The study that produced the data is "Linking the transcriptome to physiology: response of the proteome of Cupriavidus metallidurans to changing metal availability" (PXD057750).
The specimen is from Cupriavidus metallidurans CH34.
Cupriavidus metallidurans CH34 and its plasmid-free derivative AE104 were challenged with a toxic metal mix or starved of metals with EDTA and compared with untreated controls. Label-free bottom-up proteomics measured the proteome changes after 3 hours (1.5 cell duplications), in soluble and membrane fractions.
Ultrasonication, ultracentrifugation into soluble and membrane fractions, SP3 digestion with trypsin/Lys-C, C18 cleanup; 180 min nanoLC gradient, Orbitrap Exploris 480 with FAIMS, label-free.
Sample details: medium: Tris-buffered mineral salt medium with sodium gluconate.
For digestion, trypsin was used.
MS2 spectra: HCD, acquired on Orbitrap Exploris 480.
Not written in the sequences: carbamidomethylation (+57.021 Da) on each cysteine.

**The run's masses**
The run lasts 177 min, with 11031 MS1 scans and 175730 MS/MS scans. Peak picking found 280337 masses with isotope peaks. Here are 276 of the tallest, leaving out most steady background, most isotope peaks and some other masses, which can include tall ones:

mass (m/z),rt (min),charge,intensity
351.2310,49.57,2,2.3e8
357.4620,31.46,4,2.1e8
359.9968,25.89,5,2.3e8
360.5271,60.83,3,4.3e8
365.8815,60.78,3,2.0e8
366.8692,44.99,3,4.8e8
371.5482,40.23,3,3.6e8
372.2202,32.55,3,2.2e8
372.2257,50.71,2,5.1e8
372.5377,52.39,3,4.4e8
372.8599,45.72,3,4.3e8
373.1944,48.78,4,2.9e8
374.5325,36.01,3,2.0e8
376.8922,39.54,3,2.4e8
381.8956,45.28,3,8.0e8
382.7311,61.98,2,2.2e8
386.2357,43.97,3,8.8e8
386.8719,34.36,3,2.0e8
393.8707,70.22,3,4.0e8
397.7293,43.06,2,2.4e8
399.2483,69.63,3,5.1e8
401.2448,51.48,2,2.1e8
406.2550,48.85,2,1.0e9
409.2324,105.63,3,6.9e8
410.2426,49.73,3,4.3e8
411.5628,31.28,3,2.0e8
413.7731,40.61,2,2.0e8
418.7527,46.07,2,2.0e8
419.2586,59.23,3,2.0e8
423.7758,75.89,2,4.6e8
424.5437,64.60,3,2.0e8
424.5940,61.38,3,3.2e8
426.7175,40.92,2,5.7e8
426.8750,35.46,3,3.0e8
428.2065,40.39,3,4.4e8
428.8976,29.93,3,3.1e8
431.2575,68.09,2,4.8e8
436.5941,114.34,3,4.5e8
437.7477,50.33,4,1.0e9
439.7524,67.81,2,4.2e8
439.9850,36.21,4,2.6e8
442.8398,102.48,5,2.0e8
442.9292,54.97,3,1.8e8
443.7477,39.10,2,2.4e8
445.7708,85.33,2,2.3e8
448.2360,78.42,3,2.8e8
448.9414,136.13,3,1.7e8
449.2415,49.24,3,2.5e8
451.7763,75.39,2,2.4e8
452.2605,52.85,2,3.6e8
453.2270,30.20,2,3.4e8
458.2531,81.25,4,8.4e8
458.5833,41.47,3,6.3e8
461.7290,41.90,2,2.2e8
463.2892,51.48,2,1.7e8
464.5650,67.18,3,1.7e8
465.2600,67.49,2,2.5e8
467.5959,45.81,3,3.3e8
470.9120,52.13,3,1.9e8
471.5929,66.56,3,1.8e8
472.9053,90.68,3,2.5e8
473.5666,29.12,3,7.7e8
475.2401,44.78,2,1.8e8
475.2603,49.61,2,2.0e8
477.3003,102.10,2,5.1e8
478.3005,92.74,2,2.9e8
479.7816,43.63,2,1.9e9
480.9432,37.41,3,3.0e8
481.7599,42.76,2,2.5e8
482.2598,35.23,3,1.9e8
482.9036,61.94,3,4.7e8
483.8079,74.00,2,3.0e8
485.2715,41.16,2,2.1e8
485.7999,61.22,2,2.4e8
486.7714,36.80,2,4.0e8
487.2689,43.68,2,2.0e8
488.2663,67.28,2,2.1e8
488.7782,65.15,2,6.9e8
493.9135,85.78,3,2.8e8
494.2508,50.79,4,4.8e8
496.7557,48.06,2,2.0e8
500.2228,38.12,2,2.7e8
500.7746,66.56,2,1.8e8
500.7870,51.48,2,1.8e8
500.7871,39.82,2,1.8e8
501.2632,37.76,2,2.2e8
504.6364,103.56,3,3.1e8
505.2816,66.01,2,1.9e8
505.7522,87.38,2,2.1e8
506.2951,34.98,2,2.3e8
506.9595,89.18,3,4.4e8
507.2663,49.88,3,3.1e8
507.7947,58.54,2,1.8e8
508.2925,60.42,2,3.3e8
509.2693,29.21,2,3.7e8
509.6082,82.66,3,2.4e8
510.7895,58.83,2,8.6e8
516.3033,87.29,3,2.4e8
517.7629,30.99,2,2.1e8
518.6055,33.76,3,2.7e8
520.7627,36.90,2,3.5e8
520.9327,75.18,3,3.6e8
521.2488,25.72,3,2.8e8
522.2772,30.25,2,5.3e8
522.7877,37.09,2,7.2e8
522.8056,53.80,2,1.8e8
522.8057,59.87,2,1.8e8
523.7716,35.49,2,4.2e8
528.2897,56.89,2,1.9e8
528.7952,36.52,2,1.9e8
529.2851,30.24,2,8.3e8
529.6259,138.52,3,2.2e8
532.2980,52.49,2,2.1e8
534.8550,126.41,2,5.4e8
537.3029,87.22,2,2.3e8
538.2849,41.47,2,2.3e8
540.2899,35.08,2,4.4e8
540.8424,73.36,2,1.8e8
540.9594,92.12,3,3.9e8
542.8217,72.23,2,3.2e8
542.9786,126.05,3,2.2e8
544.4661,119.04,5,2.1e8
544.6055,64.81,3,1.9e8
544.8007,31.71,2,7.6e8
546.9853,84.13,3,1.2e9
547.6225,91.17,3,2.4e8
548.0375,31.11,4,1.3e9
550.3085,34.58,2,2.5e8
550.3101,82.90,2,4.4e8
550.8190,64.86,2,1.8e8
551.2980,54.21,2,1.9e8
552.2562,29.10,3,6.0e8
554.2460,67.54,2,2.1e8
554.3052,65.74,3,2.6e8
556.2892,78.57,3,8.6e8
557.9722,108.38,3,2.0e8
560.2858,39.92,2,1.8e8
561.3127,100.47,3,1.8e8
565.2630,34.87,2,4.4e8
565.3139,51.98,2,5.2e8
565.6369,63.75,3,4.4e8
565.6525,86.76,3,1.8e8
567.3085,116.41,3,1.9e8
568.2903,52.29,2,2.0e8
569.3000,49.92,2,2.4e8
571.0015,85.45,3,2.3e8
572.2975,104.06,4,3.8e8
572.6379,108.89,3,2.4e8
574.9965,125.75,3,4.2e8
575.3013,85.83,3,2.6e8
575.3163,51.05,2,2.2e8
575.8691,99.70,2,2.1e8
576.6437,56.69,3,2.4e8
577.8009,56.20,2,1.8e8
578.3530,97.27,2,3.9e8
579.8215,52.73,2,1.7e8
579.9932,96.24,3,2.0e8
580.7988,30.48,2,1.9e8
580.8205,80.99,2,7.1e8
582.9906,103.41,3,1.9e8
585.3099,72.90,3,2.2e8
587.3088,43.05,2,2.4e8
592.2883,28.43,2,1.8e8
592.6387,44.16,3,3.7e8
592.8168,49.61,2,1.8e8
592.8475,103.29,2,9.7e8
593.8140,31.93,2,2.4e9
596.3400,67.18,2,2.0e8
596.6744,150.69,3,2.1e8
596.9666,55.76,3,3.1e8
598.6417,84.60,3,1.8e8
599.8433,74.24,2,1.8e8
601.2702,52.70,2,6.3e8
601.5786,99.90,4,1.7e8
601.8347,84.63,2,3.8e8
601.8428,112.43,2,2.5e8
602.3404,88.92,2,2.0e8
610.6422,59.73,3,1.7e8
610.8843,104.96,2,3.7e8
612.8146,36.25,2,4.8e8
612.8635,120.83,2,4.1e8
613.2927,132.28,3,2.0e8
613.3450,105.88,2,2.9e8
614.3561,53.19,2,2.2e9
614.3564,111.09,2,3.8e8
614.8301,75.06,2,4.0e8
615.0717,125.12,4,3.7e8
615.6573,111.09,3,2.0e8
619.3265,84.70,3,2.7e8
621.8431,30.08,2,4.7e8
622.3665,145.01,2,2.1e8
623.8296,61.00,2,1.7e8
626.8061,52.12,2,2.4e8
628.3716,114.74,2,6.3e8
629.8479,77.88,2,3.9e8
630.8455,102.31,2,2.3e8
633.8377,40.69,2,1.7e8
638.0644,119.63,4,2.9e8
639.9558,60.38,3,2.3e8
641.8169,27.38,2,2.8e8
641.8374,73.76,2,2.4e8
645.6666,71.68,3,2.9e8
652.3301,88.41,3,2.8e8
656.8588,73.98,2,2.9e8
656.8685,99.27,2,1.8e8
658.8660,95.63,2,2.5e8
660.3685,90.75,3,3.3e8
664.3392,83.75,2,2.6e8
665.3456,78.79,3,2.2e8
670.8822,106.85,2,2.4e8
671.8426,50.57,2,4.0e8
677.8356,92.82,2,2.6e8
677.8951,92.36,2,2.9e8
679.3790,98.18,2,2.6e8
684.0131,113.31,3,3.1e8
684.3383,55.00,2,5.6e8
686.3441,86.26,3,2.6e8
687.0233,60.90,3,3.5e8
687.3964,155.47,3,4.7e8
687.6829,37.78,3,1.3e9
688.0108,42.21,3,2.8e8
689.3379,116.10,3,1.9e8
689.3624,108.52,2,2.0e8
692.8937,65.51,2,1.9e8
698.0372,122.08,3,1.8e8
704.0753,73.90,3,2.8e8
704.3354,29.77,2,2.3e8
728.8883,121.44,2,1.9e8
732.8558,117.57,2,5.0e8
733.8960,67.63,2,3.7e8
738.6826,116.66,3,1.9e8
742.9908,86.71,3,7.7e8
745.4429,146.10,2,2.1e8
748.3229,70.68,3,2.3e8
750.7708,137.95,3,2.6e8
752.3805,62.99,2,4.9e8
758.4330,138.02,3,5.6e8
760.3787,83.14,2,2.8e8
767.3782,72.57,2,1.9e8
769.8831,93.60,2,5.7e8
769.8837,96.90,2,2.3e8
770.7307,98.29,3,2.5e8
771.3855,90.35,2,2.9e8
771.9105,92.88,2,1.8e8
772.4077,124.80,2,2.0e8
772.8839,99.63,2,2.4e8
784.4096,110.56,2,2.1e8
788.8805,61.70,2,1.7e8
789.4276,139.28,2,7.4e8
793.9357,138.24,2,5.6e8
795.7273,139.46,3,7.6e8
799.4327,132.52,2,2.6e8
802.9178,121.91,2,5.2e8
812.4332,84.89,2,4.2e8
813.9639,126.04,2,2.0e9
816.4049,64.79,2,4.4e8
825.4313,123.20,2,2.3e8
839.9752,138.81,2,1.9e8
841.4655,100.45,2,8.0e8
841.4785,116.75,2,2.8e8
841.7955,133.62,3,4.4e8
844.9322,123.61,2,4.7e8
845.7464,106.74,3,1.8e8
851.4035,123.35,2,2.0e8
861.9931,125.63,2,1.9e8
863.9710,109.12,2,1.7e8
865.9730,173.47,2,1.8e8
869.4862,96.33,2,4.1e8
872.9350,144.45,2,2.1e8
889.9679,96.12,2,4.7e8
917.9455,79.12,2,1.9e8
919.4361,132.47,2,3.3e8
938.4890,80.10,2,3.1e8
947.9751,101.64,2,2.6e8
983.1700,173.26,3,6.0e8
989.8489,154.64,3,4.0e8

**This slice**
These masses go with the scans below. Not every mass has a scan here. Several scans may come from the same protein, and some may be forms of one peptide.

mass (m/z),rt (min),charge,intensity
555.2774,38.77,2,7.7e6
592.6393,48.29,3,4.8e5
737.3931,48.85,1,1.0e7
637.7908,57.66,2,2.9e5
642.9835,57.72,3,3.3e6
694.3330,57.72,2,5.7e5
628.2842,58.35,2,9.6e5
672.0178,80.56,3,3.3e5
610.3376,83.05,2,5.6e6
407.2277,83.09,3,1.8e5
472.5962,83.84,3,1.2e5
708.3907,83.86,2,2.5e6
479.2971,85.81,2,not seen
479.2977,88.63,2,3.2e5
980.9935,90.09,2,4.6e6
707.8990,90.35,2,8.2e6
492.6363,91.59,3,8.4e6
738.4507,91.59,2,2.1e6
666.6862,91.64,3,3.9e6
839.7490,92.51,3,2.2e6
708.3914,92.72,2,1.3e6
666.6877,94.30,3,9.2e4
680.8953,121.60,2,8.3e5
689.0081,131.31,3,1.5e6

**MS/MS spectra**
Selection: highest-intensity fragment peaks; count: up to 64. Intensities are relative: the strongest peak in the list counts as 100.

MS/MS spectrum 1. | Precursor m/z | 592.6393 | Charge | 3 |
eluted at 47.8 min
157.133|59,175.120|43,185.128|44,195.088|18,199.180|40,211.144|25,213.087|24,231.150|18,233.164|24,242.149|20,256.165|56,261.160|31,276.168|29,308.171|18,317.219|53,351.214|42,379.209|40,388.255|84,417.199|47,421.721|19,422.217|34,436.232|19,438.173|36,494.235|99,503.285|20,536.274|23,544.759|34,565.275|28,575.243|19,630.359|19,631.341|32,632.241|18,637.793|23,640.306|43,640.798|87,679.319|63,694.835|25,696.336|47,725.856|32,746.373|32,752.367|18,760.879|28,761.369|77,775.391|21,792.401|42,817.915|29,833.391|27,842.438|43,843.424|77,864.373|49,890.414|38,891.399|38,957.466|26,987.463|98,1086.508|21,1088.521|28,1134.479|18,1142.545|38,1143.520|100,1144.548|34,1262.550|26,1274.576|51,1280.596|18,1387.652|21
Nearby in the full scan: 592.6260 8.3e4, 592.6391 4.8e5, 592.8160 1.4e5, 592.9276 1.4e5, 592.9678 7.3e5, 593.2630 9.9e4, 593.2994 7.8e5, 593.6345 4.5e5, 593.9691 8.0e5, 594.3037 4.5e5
Shortlist:
1. KFIIADTPGHEQYTR | secure
Ions assigned: y1 = 175.120; y5 = 696.336; y6 = 833.391; y6²⁺ = 417.199; y7 = 890.414; y8 = 987.463; y8²⁺ = 494.235; y9 = 1088.521; y9²⁺ = 544.759; y11 = 1274.576; y11²⁺ = 637.793; y12 = 1387.652; b2 = 276.168; b14-H2O²⁺ = 792.401
Likely interfering peptide: AAIAGLHGENPDQNAGIK [z=3] - b3 = 256.165; y3 = 317.219; y4 = 388.255; y6 = 630.359; y8 = 842.438; y11 = 1142.545

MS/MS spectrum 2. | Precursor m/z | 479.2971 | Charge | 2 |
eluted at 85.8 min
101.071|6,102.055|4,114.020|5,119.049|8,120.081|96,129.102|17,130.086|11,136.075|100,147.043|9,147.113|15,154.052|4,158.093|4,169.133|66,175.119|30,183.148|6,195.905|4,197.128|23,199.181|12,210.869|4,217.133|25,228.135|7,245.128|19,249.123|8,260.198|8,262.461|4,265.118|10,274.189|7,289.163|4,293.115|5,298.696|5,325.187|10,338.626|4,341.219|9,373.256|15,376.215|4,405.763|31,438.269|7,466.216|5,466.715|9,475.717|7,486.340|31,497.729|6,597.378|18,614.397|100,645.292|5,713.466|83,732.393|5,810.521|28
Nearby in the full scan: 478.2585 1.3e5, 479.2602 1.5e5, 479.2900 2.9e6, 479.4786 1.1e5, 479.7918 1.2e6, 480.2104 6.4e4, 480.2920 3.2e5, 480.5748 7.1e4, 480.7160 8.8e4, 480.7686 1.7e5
Shortlist:
1. FPVQLVVR | secure
Ions assigned: y1 = 175.119; y2 = 274.189; y3 = 373.256; y4 = 486.340; y5 = 614.397; y6 = 713.466; y7 = 810.521; y7²⁺ = 405.763; b2 = 245.128; y1-NH3 = 158.093; y5-NH3 = 597.378; a2 = 217.133; PV-CO internal = 169.133; PV internal = 197.128; VQ internal = 228.135; PVQ internal = 325.187; VQL internal = 341.219; PVQL internal = 438.269; immonium Q = 101.071; immonium F = 120.081

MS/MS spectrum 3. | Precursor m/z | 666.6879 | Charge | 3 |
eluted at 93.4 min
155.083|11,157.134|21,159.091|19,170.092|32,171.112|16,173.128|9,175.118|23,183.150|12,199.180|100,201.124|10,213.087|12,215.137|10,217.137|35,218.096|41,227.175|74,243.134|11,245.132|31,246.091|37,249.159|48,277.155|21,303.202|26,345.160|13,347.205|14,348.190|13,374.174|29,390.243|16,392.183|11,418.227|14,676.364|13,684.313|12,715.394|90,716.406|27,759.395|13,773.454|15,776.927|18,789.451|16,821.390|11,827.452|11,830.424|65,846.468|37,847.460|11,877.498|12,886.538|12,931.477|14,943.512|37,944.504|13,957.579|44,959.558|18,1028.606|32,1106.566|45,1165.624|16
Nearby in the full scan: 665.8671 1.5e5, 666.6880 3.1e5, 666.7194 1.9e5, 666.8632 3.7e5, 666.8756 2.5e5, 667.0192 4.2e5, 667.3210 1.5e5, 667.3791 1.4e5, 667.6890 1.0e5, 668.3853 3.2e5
Shortlist:
1. NMVTGASTAHAAIVLVDATR | probable
Ions assigned: y1 = 175.118; y3 = 347.205; y7 = 773.454; y8 = 886.538; y9 = 957.579; y10 = 1028.606; y16²⁺ = 776.927; y17²⁺ = 827.452; b2 = 246.091; b3 = 345.160; a2 = 218.096
Likely interfering peptide: LLYIDPTVDGVK [z=2] - b2 = 227.175; y3 = 303.202; b3 = 390.243; y8 = 830.424; y9 = 943.512

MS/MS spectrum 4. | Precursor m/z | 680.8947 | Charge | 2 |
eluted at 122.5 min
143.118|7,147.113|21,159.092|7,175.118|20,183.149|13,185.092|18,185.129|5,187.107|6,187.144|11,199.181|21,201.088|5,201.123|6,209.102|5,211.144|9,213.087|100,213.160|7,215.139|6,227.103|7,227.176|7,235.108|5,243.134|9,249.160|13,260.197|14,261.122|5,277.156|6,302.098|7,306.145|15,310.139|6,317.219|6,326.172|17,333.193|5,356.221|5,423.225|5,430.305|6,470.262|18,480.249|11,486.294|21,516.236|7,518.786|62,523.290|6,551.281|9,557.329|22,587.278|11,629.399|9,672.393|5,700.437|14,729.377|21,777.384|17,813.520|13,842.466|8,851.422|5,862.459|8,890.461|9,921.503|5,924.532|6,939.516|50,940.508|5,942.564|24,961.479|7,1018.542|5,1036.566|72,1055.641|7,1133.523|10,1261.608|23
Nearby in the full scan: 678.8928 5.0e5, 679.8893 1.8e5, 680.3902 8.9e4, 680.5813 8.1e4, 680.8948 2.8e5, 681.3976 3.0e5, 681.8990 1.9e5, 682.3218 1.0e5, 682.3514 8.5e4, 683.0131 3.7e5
Shortlist:
1. AAYIELAAQLGLK | secure
Ions assigned: y1 = 147.113; y2 = 260.197; y3 = 317.219; y4 = 430.305; y6 = 629.399; y7 = 700.437; y8 = 813.520; y9 = 942.564; y10 = 1055.641; b3 = 306.145

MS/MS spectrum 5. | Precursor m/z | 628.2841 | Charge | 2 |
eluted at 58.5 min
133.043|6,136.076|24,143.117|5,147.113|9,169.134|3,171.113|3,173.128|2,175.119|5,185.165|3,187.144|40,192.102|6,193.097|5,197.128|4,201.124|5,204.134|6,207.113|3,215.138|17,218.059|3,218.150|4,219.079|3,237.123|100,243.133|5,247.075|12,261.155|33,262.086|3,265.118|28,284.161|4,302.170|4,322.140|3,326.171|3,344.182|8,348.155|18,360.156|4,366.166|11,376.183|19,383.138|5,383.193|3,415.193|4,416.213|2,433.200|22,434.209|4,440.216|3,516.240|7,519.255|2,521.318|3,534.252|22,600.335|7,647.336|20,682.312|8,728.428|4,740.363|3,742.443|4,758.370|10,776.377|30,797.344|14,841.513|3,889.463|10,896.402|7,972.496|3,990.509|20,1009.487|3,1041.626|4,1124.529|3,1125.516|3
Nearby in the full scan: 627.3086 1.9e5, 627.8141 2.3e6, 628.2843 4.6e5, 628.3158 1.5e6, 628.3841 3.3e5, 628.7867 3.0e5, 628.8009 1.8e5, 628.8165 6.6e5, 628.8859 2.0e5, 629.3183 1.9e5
Shortlist:
1. MDLVDYSEQR | probable
Ions assigned: y1 = 175.119; y4 = 519.255; y5 = 682.312; y6 = 797.344; y7 = 896.402; y8 = 1009.487; y9 = 1124.529; b2 = 247.075; b3 = 360.156; y3-NH3 = 415.193; a2 = 219.079; immonium Y = 136.076

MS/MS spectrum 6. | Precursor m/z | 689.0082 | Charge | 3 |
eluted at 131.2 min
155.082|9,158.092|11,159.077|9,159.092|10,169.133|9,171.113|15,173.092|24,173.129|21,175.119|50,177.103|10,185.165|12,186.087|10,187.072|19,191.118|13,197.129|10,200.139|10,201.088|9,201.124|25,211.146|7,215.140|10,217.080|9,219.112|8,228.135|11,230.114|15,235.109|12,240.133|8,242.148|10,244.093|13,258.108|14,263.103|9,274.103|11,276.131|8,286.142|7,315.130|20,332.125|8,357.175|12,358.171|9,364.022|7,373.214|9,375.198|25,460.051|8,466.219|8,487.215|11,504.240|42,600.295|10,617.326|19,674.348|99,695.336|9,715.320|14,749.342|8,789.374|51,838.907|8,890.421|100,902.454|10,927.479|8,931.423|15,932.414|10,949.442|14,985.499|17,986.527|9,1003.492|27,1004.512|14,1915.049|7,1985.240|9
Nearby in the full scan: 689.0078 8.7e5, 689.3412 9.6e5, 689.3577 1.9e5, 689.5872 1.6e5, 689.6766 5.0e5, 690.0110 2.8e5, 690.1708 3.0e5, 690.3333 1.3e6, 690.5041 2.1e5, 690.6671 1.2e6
Shortlist:
1. TAGEQIDFSLLTDGLEAER | secure
Ions assigned: y1 = 175.119; y3 = 375.198; y4 = 504.240; y5 = 617.326; y6 = 674.348; y7 = 789.374; y8 = 890.421; b2 = 173.092; b3 = 230.114; b5 = 487.215; b6 = 600.295; b7 = 715.320; y1-NH3 = 158.092; y3-NH3 = 358.171; y9-H2O = 985.499; b2-H2O = 155.082; b9-H2O = 931.423; GE-CO internal = 159.077; GL internal = 171.113; SL-CO internal = 173.129; GE internal = 187.072; LT-H2O internal = 197.129; EA internal = 201.088; SL internal = 201.124; LT internal = 215.140; TD internal = 217.080; FS internal = 235.109; QI internal = 242.148; EQ internal = 258.108; DF internal = 263.103; TDG internal = 274.103; DGL internal = 286.142; GEQ internal = 315.130; QID internal = 357.175

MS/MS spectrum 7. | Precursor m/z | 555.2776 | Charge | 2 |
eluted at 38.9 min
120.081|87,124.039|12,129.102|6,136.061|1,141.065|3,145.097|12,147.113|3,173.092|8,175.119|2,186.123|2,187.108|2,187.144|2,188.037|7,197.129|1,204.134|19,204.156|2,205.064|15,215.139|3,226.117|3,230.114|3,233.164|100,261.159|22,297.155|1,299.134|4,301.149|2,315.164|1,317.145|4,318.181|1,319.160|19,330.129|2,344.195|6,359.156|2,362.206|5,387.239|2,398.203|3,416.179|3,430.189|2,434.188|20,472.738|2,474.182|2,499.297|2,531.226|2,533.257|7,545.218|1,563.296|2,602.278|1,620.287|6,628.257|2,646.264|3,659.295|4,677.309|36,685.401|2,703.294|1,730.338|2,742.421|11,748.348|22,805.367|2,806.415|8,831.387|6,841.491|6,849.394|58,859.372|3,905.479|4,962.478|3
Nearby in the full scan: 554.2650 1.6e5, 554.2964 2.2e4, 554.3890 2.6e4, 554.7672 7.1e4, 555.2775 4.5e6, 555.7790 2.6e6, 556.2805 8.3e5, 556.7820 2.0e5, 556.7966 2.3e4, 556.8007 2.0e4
Shortlist:
1. FITAGSVDDGK | secure
Ions assigned: y1 = 147.113; y2 = 204.134; y3 = 319.160; y4 = 434.188; y5 = 533.257; y6 = 620.287; y7 = 677.309; y8 = 748.348; y9 = 849.394; y10 = 962.478; b2 = 261.159; b3 = 362.206; y1-H2O = 129.102; y2-H2O = 186.123; y2-NH3 = 187.108; y3-H2O = 301.149; y4-H2O = 416.179; y6-H2O = 602.278; y7-H2O = 659.295; y8-H2O = 730.338; y9-H2O = 831.387; y10-H2O²⁺ = 472.738; b3-H2O = 344.195; a2 = 233.164; TA-CO internal = 145.097; TA internal = 173.092; IT-CO internal = 187.144; IT-H2O internal = 197.129; IT internal = 215.139; TAG internal = 230.114; AGSV internal = 315.164; TAGS internal = 317.145; VDD internal = 330.129; GSVD internal = 359.156; immonium F = 120.081

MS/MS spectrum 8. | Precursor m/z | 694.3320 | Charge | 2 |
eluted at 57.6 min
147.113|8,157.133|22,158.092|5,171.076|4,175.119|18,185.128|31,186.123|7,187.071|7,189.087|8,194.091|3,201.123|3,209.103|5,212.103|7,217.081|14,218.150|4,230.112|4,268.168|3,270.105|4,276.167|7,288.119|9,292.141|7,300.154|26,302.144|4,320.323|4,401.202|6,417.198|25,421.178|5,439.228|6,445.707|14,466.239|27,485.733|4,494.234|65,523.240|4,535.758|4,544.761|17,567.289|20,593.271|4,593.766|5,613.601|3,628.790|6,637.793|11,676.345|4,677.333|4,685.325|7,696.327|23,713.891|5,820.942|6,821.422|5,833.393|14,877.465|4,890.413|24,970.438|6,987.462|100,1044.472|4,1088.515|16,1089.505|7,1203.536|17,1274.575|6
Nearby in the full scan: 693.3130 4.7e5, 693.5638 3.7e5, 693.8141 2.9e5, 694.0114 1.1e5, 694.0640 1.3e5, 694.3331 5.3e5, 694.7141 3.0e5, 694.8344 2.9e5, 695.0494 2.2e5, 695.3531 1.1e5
Against scan 1, this peptide measures about 388.25 Da lighter. Shared peaks include scan 1's y6²⁺, y7, y8, y8²⁺, y9, y9²⁺, y11 and y11²⁺.
Shortlist:
1. IADTPGHEQYTR | secure
Ions assigned: y1 = 175.119; y2 = 276.167; y3 = 439.228; y4 = 567.289; y5 = 696.327; y6 = 833.393; y6²⁺ = 417.198; y7 = 890.413; y7²⁺ = 445.707; y8 = 987.462; y8²⁺ = 494.234; y9 = 1088.515; y9²⁺ = 544.761; y10 = 1203.536; y11 = 1274.575; y11²⁺ = 637.793; b2 = 185.128; b3 = 300.154; b4 = 401.202; y1-NH3 = 158.092; y8-NH3 = 970.438; y9-H2O²⁺ = 535.758; y10-H2O²⁺ = 593.271; y10-NH3²⁺ = 593.766; y11-H2O²⁺ = 628.790; a2 = 157.133; precursor-H2O²⁺ = 685.325; AD internal = 187.071; DT-CO internal = 189.087; DT internal = 217.081; ADT internal = 288.119; PGH internal = 292.141

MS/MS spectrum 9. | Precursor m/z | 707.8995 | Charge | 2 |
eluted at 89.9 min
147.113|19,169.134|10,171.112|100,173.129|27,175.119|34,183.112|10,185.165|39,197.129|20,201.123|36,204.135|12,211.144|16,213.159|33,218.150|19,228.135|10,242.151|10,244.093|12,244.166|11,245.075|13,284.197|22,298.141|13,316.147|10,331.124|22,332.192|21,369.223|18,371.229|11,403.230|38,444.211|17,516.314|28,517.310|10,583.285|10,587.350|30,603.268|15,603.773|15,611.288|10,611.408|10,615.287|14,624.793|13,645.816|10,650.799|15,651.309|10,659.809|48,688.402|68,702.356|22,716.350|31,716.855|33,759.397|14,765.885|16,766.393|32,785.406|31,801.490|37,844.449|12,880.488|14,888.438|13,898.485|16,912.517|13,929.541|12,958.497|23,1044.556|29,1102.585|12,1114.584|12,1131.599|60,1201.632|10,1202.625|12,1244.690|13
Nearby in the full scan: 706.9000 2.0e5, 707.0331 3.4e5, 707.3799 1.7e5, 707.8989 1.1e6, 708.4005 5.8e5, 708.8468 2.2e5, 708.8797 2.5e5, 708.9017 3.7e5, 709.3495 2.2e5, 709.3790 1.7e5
Shortlist:
1. AVLSDQLTALANAK | secure
Ions assigned: y1 = 147.113; y2 = 218.150; y3 = 332.192; y4 = 403.230; y5 = 516.314; y6 = 587.350; y7 = 688.402; y8 = 801.490; y9 = 929.541; y11 = 1131.599; y12 = 1244.690; b2 = 171.112; b3 = 284.197; b4 = 371.229; y2-NH3 = 201.123; y9-NH3 = 912.517; y11-NH3 = 1114.584; VL-CO internal = 185.165; VL internal = 213.159; QL internal = 242.151; DQ internal = 244.093; LSD-H2O internal = 298.141; LSD internal = 316.147; SDQ internal = 331.124; LSDQ internal = 444.211

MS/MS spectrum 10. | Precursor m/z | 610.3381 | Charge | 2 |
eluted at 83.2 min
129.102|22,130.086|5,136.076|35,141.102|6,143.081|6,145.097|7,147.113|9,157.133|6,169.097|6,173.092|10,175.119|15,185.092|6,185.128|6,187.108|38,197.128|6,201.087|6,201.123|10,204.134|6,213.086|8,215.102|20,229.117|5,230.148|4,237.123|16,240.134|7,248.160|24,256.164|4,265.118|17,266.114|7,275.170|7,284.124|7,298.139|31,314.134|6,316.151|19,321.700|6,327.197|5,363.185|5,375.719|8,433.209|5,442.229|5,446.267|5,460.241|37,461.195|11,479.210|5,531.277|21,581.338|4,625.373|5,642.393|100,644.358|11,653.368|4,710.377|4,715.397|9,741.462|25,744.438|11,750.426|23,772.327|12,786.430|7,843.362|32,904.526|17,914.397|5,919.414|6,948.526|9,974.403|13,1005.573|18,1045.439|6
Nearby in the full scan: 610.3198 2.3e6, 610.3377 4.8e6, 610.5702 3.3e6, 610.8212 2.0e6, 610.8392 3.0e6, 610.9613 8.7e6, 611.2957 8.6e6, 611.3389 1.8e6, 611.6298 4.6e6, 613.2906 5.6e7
Shortlist:
1. DVTYVPVSALR | secure
Ions assigned: y1 = 175.119; y6 = 642.393; y6²⁺ = 321.700; y7 = 741.462; y8 = 904.526; y9 = 1005.573; b2 = 215.102; b3 = 316.151; b4 = 479.210; b3-H2O = 298.139; a2 = 187.108; AL-CO internal = 157.133; AL internal = 185.128; VP internal = 197.128; VT internal = 201.123; TY-CO internal = 237.123; TY internal = 265.118; immonium Y = 136.076

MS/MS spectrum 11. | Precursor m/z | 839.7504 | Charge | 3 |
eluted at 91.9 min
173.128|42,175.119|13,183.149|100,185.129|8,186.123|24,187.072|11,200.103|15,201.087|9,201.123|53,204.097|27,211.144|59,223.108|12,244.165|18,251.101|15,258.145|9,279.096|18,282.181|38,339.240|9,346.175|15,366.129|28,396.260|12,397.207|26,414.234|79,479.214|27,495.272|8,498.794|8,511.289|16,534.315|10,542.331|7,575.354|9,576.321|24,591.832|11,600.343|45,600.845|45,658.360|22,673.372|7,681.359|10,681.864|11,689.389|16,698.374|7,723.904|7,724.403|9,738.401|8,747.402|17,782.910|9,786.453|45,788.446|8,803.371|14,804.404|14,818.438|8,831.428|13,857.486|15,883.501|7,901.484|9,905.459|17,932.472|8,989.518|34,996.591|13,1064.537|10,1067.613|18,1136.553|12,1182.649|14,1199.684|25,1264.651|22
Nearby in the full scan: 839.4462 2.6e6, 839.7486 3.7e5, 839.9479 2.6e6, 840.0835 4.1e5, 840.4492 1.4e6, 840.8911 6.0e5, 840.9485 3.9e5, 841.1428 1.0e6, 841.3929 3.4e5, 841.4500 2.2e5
Shortlist:
1. EAVVAEVLTPN(deam)GSADSASAGDTVTVR | favoured
Ions assigned: y1 = 175.119; y5 = 575.354; y7 = 747.402; y8 = 818.438; y9 = 905.459; y17²⁺ = 803.371; b2 = 201.087; b7 = 698.374

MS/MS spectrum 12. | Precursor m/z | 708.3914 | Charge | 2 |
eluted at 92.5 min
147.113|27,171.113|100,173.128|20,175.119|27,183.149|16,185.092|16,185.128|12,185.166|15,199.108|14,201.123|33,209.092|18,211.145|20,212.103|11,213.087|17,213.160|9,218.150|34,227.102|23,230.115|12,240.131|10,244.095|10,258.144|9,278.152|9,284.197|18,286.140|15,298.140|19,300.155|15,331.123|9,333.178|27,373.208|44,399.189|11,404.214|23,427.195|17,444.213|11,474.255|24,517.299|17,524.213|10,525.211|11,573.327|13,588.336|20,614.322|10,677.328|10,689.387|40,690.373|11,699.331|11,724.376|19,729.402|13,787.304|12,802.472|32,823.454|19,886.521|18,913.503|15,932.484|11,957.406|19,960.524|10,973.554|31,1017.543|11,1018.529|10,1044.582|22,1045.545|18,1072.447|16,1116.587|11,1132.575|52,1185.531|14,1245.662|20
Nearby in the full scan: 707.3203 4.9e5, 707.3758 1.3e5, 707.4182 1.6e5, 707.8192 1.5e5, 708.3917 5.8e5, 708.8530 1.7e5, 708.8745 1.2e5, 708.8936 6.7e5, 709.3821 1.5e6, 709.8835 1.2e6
Relative to scan 9, the neutral mass is about 0.98 Da heavier. Recurring here: scan 9's b2, b3, y1 and y2. Moved by the same mass: that scan's y3 to 333.178, y4 to 404.214, y5 to 517.299, y6 to 588.336, y7 to 689.387.
Shortlist:
1. AVLSDQLTALAN(deam)AK | secure
Ions assigned: y1 = 147.113; y2 = 218.150; y3 = 333.178; y4 = 404.214; y5 = 517.299; y6 = 588.336; y7 = 689.387; y8 = 802.472; y10 = 1045.545; y11 = 1132.575; y12 = 1245.662; b2 = 171.113; b3 = 284.197; b6 = 614.322; y2-NH3 = 201.123; y9-NH3 = 913.503; LAN(deam) internal = 300.155; SDQ internal = 331.123; LSDQ internal = 444.213

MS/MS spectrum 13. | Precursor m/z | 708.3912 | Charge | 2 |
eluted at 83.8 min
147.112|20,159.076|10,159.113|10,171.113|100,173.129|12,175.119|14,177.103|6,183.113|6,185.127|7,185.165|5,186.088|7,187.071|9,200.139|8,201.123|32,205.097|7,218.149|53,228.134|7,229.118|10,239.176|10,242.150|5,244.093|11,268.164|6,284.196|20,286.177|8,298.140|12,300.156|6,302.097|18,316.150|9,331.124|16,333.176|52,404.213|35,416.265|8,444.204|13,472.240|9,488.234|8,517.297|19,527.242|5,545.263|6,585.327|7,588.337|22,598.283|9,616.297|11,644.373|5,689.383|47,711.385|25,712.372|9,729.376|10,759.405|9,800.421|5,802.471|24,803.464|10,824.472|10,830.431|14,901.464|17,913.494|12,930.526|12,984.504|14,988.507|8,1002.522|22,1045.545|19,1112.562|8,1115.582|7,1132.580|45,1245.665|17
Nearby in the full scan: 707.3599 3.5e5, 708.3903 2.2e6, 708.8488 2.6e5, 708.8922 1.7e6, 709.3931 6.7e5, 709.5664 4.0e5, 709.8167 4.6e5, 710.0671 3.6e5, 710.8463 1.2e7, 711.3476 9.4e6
The same precursor as scan 12, but 9 min earlier. Recurring here: scan 12's y4, y5, y6, y7, y8, y10, y11 and y12.
Shortlist:
1. AVLSDQLTALAN(deam)AK | secure
Ions assigned: y1 = 147.112; y2 = 218.149; y3 = 333.176; y4 = 404.213; y5 = 517.297; y6 = 588.337; y7 = 689.383; y8 = 802.471; y9 = 930.526; y10 = 1045.545; y11 = 1132.580; y12 = 1245.665; b2 = 171.113; b3 = 284.196; y2-H2O = 200.139; y2-NH3 = 201.123; y3-NH3 = 316.150; y9-NH3 = 913.494; AN(deam)-CO internal = 159.076; AL internal = 185.127; AN(deam) internal = 187.071; QL internal = 242.150; DQ internal = 244.093; LTA-H2O internal = 268.164; LTA internal = 286.177; LAN(deam) internal = 300.156; SDQ internal = 331.124

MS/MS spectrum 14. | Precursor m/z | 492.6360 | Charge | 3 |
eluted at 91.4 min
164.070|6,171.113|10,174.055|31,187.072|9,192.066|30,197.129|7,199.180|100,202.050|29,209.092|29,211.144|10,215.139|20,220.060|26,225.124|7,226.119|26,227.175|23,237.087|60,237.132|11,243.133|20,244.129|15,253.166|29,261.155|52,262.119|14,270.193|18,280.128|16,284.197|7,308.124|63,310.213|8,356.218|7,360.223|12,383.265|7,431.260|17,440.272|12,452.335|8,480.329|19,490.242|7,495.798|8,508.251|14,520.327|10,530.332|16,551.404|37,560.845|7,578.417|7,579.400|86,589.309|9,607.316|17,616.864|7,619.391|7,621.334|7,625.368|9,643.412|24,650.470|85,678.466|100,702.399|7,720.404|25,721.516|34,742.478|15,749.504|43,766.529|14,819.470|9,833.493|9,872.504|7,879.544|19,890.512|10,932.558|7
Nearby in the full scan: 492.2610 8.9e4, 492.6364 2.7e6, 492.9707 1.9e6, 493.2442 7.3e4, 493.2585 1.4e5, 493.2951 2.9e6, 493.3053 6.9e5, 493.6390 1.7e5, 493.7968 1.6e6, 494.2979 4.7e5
Shortlist:
1. LLELQHVIVAVNK | secure
Ions assigned: y2 = 261.155; y3 = 360.223; y4 = 431.260; y5 = 530.332; y6 = 643.412; y7 = 742.478; y8 = 879.544; y8²⁺ = 440.272; y10²⁺ = 560.845; y11²⁺ = 625.368; b2 = 227.175; b3 = 356.218; b7 = 833.493; y2-NH3 = 244.129; y9-NH3²⁺ = 495.798; a2 = 199.180; IVA internal = 284.197; VIVA internal = 383.265; ELQH internal = 508.251

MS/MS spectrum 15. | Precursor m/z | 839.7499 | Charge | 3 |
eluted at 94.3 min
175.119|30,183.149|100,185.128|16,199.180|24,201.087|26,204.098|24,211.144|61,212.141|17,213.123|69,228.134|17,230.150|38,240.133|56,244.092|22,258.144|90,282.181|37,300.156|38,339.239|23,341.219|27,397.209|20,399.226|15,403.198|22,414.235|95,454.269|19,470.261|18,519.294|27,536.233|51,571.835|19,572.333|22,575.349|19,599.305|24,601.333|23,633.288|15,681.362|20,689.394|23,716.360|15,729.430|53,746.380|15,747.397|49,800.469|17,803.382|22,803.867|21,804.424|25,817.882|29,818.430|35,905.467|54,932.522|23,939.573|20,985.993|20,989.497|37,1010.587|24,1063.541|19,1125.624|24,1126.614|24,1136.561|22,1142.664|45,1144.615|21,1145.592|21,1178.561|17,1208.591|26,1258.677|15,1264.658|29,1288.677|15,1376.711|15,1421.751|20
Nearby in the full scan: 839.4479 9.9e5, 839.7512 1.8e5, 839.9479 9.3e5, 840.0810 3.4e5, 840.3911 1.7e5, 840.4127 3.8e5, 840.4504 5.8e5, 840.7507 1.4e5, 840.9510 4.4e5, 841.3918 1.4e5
Shortlist:
1. EAVVAEVLTPN(deam)GSADSASAGDTVTVR | probable
Ions assigned: y1 = 175.119; y5 = 575.349; y7 = 747.397; y8 = 818.430; y9 = 905.467; y11 = 1063.541; y12 = 1178.561; y17²⁺ = 803.382; b2 = 201.087; b3 = 300.156; b4 = 399.226; b5 = 470.261; b6 = 599.305

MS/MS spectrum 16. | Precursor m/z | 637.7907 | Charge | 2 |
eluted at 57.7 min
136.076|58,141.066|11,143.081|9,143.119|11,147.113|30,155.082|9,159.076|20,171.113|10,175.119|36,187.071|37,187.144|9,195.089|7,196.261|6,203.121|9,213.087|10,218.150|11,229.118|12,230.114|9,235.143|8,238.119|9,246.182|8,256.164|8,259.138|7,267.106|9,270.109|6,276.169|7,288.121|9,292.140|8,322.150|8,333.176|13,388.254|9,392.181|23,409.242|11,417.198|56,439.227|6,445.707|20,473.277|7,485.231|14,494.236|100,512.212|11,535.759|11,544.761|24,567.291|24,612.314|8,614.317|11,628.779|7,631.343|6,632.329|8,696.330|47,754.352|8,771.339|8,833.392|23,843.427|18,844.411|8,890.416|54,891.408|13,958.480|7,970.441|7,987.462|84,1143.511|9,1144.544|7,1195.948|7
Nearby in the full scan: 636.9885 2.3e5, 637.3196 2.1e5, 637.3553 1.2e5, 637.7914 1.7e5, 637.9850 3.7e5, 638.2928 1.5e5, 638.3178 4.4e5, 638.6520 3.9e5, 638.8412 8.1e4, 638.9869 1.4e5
Relative to scan 8, the neutral mass is about 113.08 Da lighter. Recurring here: scan 8's y5, y6, y6²⁺, y7, y7²⁺, y8, y8²⁺ and y9²⁺. Shifted by that mass: scan 8's b3 to 187.071 (b2 here), b4 to 288.121 (b3 here).
Shortlist:
1. ADTPGHEQYTR | secure
Ions assigned: y1 = 175.119; y2 = 276.169; y3 = 439.227; y4 = 567.291; y5 = 696.330; y6 = 833.392; y6²⁺ = 417.198; y7 = 890.416; y7²⁺ = 445.707; y8 = 987.462; y8²⁺ = 494.236; y9²⁺ = 544.761; b2 = 187.071; b3 = 288.121; y2-NH3 = 259.138; y8-NH3 = 970.441; y8-H2O²⁺ = 485.231; y9-H2O²⁺ = 535.759; b3-H2O = 270.109; a2 = 159.076; precursor-H2O²⁺ = 628.779; PG internal = 155.082; GH internal = 195.089; HE internal = 267.106; PGH internal = 292.140; immonium Y = 136.076

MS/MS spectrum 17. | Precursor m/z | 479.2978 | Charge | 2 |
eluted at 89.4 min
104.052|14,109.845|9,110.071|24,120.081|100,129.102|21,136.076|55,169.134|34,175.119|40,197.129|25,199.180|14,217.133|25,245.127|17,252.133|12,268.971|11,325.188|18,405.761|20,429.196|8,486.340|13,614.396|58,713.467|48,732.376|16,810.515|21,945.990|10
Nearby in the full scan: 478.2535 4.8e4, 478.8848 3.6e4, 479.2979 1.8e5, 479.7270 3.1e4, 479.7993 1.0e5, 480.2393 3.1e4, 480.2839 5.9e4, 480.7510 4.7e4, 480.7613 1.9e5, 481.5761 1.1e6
The same precursor as scan 2, but 4 min later. The peaks in common include that scan's b2, y1, y4, y5, y6, y7 and y7²⁺.
Shortlist:
1. FPVQLVVR | secure
Ions assigned: y1 = 175.119; y4 = 486.340; y5 = 614.396; y6 = 713.467; y7 = 810.515; y7²⁺ = 405.761; b2 = 245.127; a2 = 217.133; PV-CO internal = 169.134; PV internal = 197.129; PVQ internal = 325.188; immonium F = 120.081

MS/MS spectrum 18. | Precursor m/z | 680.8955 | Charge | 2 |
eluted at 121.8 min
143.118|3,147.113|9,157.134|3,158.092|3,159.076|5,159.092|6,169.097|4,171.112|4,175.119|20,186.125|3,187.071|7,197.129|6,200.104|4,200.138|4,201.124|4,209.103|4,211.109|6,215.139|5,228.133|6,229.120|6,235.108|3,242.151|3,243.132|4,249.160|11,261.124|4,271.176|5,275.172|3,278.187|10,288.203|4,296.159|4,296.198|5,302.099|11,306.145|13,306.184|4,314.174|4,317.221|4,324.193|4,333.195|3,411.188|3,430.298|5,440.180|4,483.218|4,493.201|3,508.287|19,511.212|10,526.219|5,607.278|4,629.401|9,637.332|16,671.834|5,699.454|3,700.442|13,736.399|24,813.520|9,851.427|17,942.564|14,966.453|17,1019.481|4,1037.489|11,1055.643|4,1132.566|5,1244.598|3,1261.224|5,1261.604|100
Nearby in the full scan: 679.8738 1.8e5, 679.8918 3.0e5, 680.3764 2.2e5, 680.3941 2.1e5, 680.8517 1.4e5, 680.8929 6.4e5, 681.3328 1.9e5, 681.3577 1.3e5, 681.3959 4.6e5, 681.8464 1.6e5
Same precursor as scan 4. Recurring here: scan 4's y1, y3, y4, y6, y7, y8, y9 and y10.
Shortlist:
1. AAYIELAAQLGLK | probable
Ions assigned: y1 = 147.113; y3 = 317.221; y4 = 430.298; y6 = 629.401; y7 = 700.442; y8 = 813.520; y9 = 942.564; y10 = 1055.643; b3 = 306.145

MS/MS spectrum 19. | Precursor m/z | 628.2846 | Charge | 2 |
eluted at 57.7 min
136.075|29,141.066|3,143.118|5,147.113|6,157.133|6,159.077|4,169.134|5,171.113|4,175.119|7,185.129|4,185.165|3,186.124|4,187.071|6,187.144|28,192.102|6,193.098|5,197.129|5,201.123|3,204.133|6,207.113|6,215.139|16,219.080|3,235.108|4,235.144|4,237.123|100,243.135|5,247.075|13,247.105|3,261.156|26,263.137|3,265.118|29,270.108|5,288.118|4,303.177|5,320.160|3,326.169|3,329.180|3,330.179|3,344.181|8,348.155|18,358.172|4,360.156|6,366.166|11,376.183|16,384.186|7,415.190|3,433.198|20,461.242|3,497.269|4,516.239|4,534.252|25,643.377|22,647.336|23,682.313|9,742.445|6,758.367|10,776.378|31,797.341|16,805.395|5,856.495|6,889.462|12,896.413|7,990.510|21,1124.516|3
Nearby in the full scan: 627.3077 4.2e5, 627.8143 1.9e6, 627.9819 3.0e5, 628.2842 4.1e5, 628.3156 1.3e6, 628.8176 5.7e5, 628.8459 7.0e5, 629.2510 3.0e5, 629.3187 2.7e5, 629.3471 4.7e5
Same precursor as scan 5. Recurring here: that scan's b2, b3, y1, y5, y6, y7 and y9.
Shortlist:
1. MDLVDYSEQR | probable
Ions assigned: y1 = 175.119; y2 = 303.177; y5 = 682.313; y6 = 797.341; y7 = 896.413; y9 = 1124.516; b2 = 247.075; b3 = 360.156; y3-NH3 = 415.190; a2 = 219.080; immonium Y = 136.075

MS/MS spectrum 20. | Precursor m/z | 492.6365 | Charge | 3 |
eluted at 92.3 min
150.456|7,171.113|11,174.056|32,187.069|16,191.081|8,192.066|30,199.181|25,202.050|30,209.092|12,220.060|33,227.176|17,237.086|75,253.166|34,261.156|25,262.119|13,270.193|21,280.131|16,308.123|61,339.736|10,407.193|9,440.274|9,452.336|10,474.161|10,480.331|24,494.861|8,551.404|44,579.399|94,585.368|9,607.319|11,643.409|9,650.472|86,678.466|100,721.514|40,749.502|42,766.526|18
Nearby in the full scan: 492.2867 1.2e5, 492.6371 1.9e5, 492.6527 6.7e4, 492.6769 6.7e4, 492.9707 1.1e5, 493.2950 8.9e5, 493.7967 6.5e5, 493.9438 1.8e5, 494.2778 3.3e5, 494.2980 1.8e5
Same precursor as scan 14. The peaks in common include scan 14's b2, y2, y6 and y8²⁺.
Shortlist:
1. LLELQHVIVAVNK | probable
Ions assigned: y2 = 261.156; y6 = 643.409; y8²⁺ = 440.274; b2 = 227.176; a2 = 199.181

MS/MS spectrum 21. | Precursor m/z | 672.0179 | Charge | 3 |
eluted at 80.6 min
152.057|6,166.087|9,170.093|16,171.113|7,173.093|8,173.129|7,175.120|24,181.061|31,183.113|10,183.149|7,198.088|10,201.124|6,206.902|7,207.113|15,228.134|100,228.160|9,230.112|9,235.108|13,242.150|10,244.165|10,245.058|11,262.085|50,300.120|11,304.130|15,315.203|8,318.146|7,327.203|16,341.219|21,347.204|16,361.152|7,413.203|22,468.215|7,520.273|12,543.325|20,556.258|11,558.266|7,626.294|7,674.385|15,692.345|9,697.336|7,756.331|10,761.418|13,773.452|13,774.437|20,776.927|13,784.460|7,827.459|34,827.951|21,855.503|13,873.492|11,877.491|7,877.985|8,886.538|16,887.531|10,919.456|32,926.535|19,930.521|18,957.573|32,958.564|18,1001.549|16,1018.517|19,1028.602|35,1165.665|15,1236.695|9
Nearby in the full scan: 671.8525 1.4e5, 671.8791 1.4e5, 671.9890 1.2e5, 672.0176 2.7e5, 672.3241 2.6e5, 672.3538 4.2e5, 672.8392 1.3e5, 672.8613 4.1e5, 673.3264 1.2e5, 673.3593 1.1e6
Relative to scan 3, this peptide measures about 15.99 Da heavier. The peaks in common include scan 3's y1, y3, y7, y8, y9, y10, y16²⁺ and y17²⁺. Shifted by that mass: that scan's b2 to 262.085, b3 to 361.152.
Shortlist:
1. NM(ox)VTGASTAHAAIVLVDATR | secure
Ions assigned: y1 = 175.120; y3 = 347.204; y6 = 674.385; y7 = 773.452; y8 = 886.538; y9 = 957.573; y10 = 1028.602; y11 = 1165.665; y12 = 1236.695; y16²⁺ = 776.927; y17²⁺ = 827.459; b2 = 262.085; b3 = 361.152; b2-CH4SO = 198.088; b2-NH3 = 245.058; TGA internal = 230.112

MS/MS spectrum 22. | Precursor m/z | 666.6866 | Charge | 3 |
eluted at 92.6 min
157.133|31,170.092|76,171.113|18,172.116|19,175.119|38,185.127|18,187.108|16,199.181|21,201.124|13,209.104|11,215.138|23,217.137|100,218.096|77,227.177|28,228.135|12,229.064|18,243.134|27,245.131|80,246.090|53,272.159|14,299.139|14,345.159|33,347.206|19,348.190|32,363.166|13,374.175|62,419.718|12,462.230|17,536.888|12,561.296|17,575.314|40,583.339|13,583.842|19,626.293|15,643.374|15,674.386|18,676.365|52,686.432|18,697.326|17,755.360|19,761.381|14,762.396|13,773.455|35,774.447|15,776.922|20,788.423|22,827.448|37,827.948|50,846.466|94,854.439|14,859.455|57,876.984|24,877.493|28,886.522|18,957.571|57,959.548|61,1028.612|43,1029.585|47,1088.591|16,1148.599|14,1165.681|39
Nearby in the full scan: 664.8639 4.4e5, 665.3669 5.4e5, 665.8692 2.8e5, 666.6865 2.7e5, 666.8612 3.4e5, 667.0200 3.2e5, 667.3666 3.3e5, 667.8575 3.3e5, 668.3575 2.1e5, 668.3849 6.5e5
Same precursor as scan 3. Recurring here: scan 3's y1, y3, y7, y8, y9, y10, y16²⁺ and y17²⁺.
Shortlist:
1. NMVTGASTAHAAIVLVDATR | secure
Ions assigned: y1 = 175.119; y3 = 347.206; y4 = 462.230; y5 = 561.296; y6 = 674.386; y7 = 773.455; y8 = 886.522; y9 = 957.571; y10 = 1028.612; y11 = 1165.681; y11²⁺ = 583.339; y16²⁺ = 776.922; y17²⁺ = 827.448; y18²⁺ = 876.984; b2 = 246.090; b3 = 345.159; b2-NH3 = 229.064; a2 = 218.096; y17²⁺ iso1 = 827.948; y18²⁺ iso1 = 877.493
Likely interfering peptide: MLEIGLTGGIGSGK [z=2] - b2 = 245.131; y4 = 348.190; b3 = 374.175; y7 = 575.314; y8 = 676.365; y10 = 846.466; y11 = 959.548; y12 = 1088.591

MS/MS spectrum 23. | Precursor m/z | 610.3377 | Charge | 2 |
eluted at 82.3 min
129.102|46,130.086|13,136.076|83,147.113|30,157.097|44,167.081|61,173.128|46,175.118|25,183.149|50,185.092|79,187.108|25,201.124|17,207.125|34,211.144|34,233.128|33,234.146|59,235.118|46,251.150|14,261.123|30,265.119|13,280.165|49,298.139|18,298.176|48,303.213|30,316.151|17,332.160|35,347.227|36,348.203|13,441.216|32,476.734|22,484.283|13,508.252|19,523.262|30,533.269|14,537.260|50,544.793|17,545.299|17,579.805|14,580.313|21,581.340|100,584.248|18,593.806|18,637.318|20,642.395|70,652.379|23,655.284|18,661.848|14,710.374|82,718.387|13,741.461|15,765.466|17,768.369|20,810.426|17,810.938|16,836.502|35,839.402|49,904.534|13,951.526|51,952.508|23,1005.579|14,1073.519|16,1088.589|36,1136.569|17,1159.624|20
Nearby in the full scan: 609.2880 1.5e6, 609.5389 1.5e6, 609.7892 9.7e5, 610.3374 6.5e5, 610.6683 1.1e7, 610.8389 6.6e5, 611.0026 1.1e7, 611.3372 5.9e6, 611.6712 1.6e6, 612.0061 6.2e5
The same precursor as scan 10. The peaks in common include scan 10's b3, y1, y6, y7, y8 and y9.
Shortlist:
1. DVTYVPVSALR | probable
Ions assigned: y1 = 175.118; y6 = 642.395; y7 = 741.461; y8 = 904.534; y9 = 1005.579; b3 = 316.151; b3-H2O = 298.139; a2 = 187.108; immonium Y = 136.076

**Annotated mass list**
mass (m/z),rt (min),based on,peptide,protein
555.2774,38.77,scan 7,FITAGSVDDGK,cysN
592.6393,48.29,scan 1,KFIIADTPGHEQYTR,cysN
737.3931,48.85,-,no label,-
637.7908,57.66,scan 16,ADTPGHEQYTR,cysN
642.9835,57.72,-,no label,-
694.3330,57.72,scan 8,IADTPGHEQYTR,cysN
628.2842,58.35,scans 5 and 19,MDLVDYSEQR,cysN
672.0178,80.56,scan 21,NM(ox)VTGASTAHAAIVLVDATR,cysN
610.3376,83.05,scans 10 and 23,DVTYVPVSALR,cysN
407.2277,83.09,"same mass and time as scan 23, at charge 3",DVTYVPVSALR,cysN
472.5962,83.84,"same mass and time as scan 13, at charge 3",AVLSDQLTALAN(deam)AK,cysN
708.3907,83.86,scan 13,AVLSDQLTALAN(deam)AK,cysN
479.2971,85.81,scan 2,FPVQLVVR,cysN
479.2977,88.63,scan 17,FPVQLVVR,cysN
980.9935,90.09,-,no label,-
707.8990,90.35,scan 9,AVLSDQLTALANAK,cysN
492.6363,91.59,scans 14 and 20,LLELQHVIVAVNK,cysN
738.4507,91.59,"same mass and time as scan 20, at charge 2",LLELQHVIVAVNK,cysN
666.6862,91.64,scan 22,NMVTGASTAHAAIVLVDATR,cysN
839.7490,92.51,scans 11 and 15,EAVVAEVLTPN(deam)GSADSASAGDTVTVR,cysN
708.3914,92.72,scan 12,AVLSDQLTALAN(deam)AK,cysN
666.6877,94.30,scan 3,NMVTGASTAHAAIVLVDATR,cysN
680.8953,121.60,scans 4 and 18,AAYIELAAQLGLK,cysN
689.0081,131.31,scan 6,TAGEQIDFSLLTDGLEAER,cysN

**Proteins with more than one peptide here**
- Scans 1, 2, 3, 4, 5, 6, 7, 8, 9, 10, 12, 13, 14, 15, 16, 17, 18, 19, 20, 21, 22 and 23: 13 peptides of sulfate adenylyltransferase (cysN, Q1LJJ1). These scans cover residues 13-23, 36-49, 53-71, 90-124, 147-169, 175-198, 239-246 and 281-306 of its 434 residues. Scan 11 may belong here too.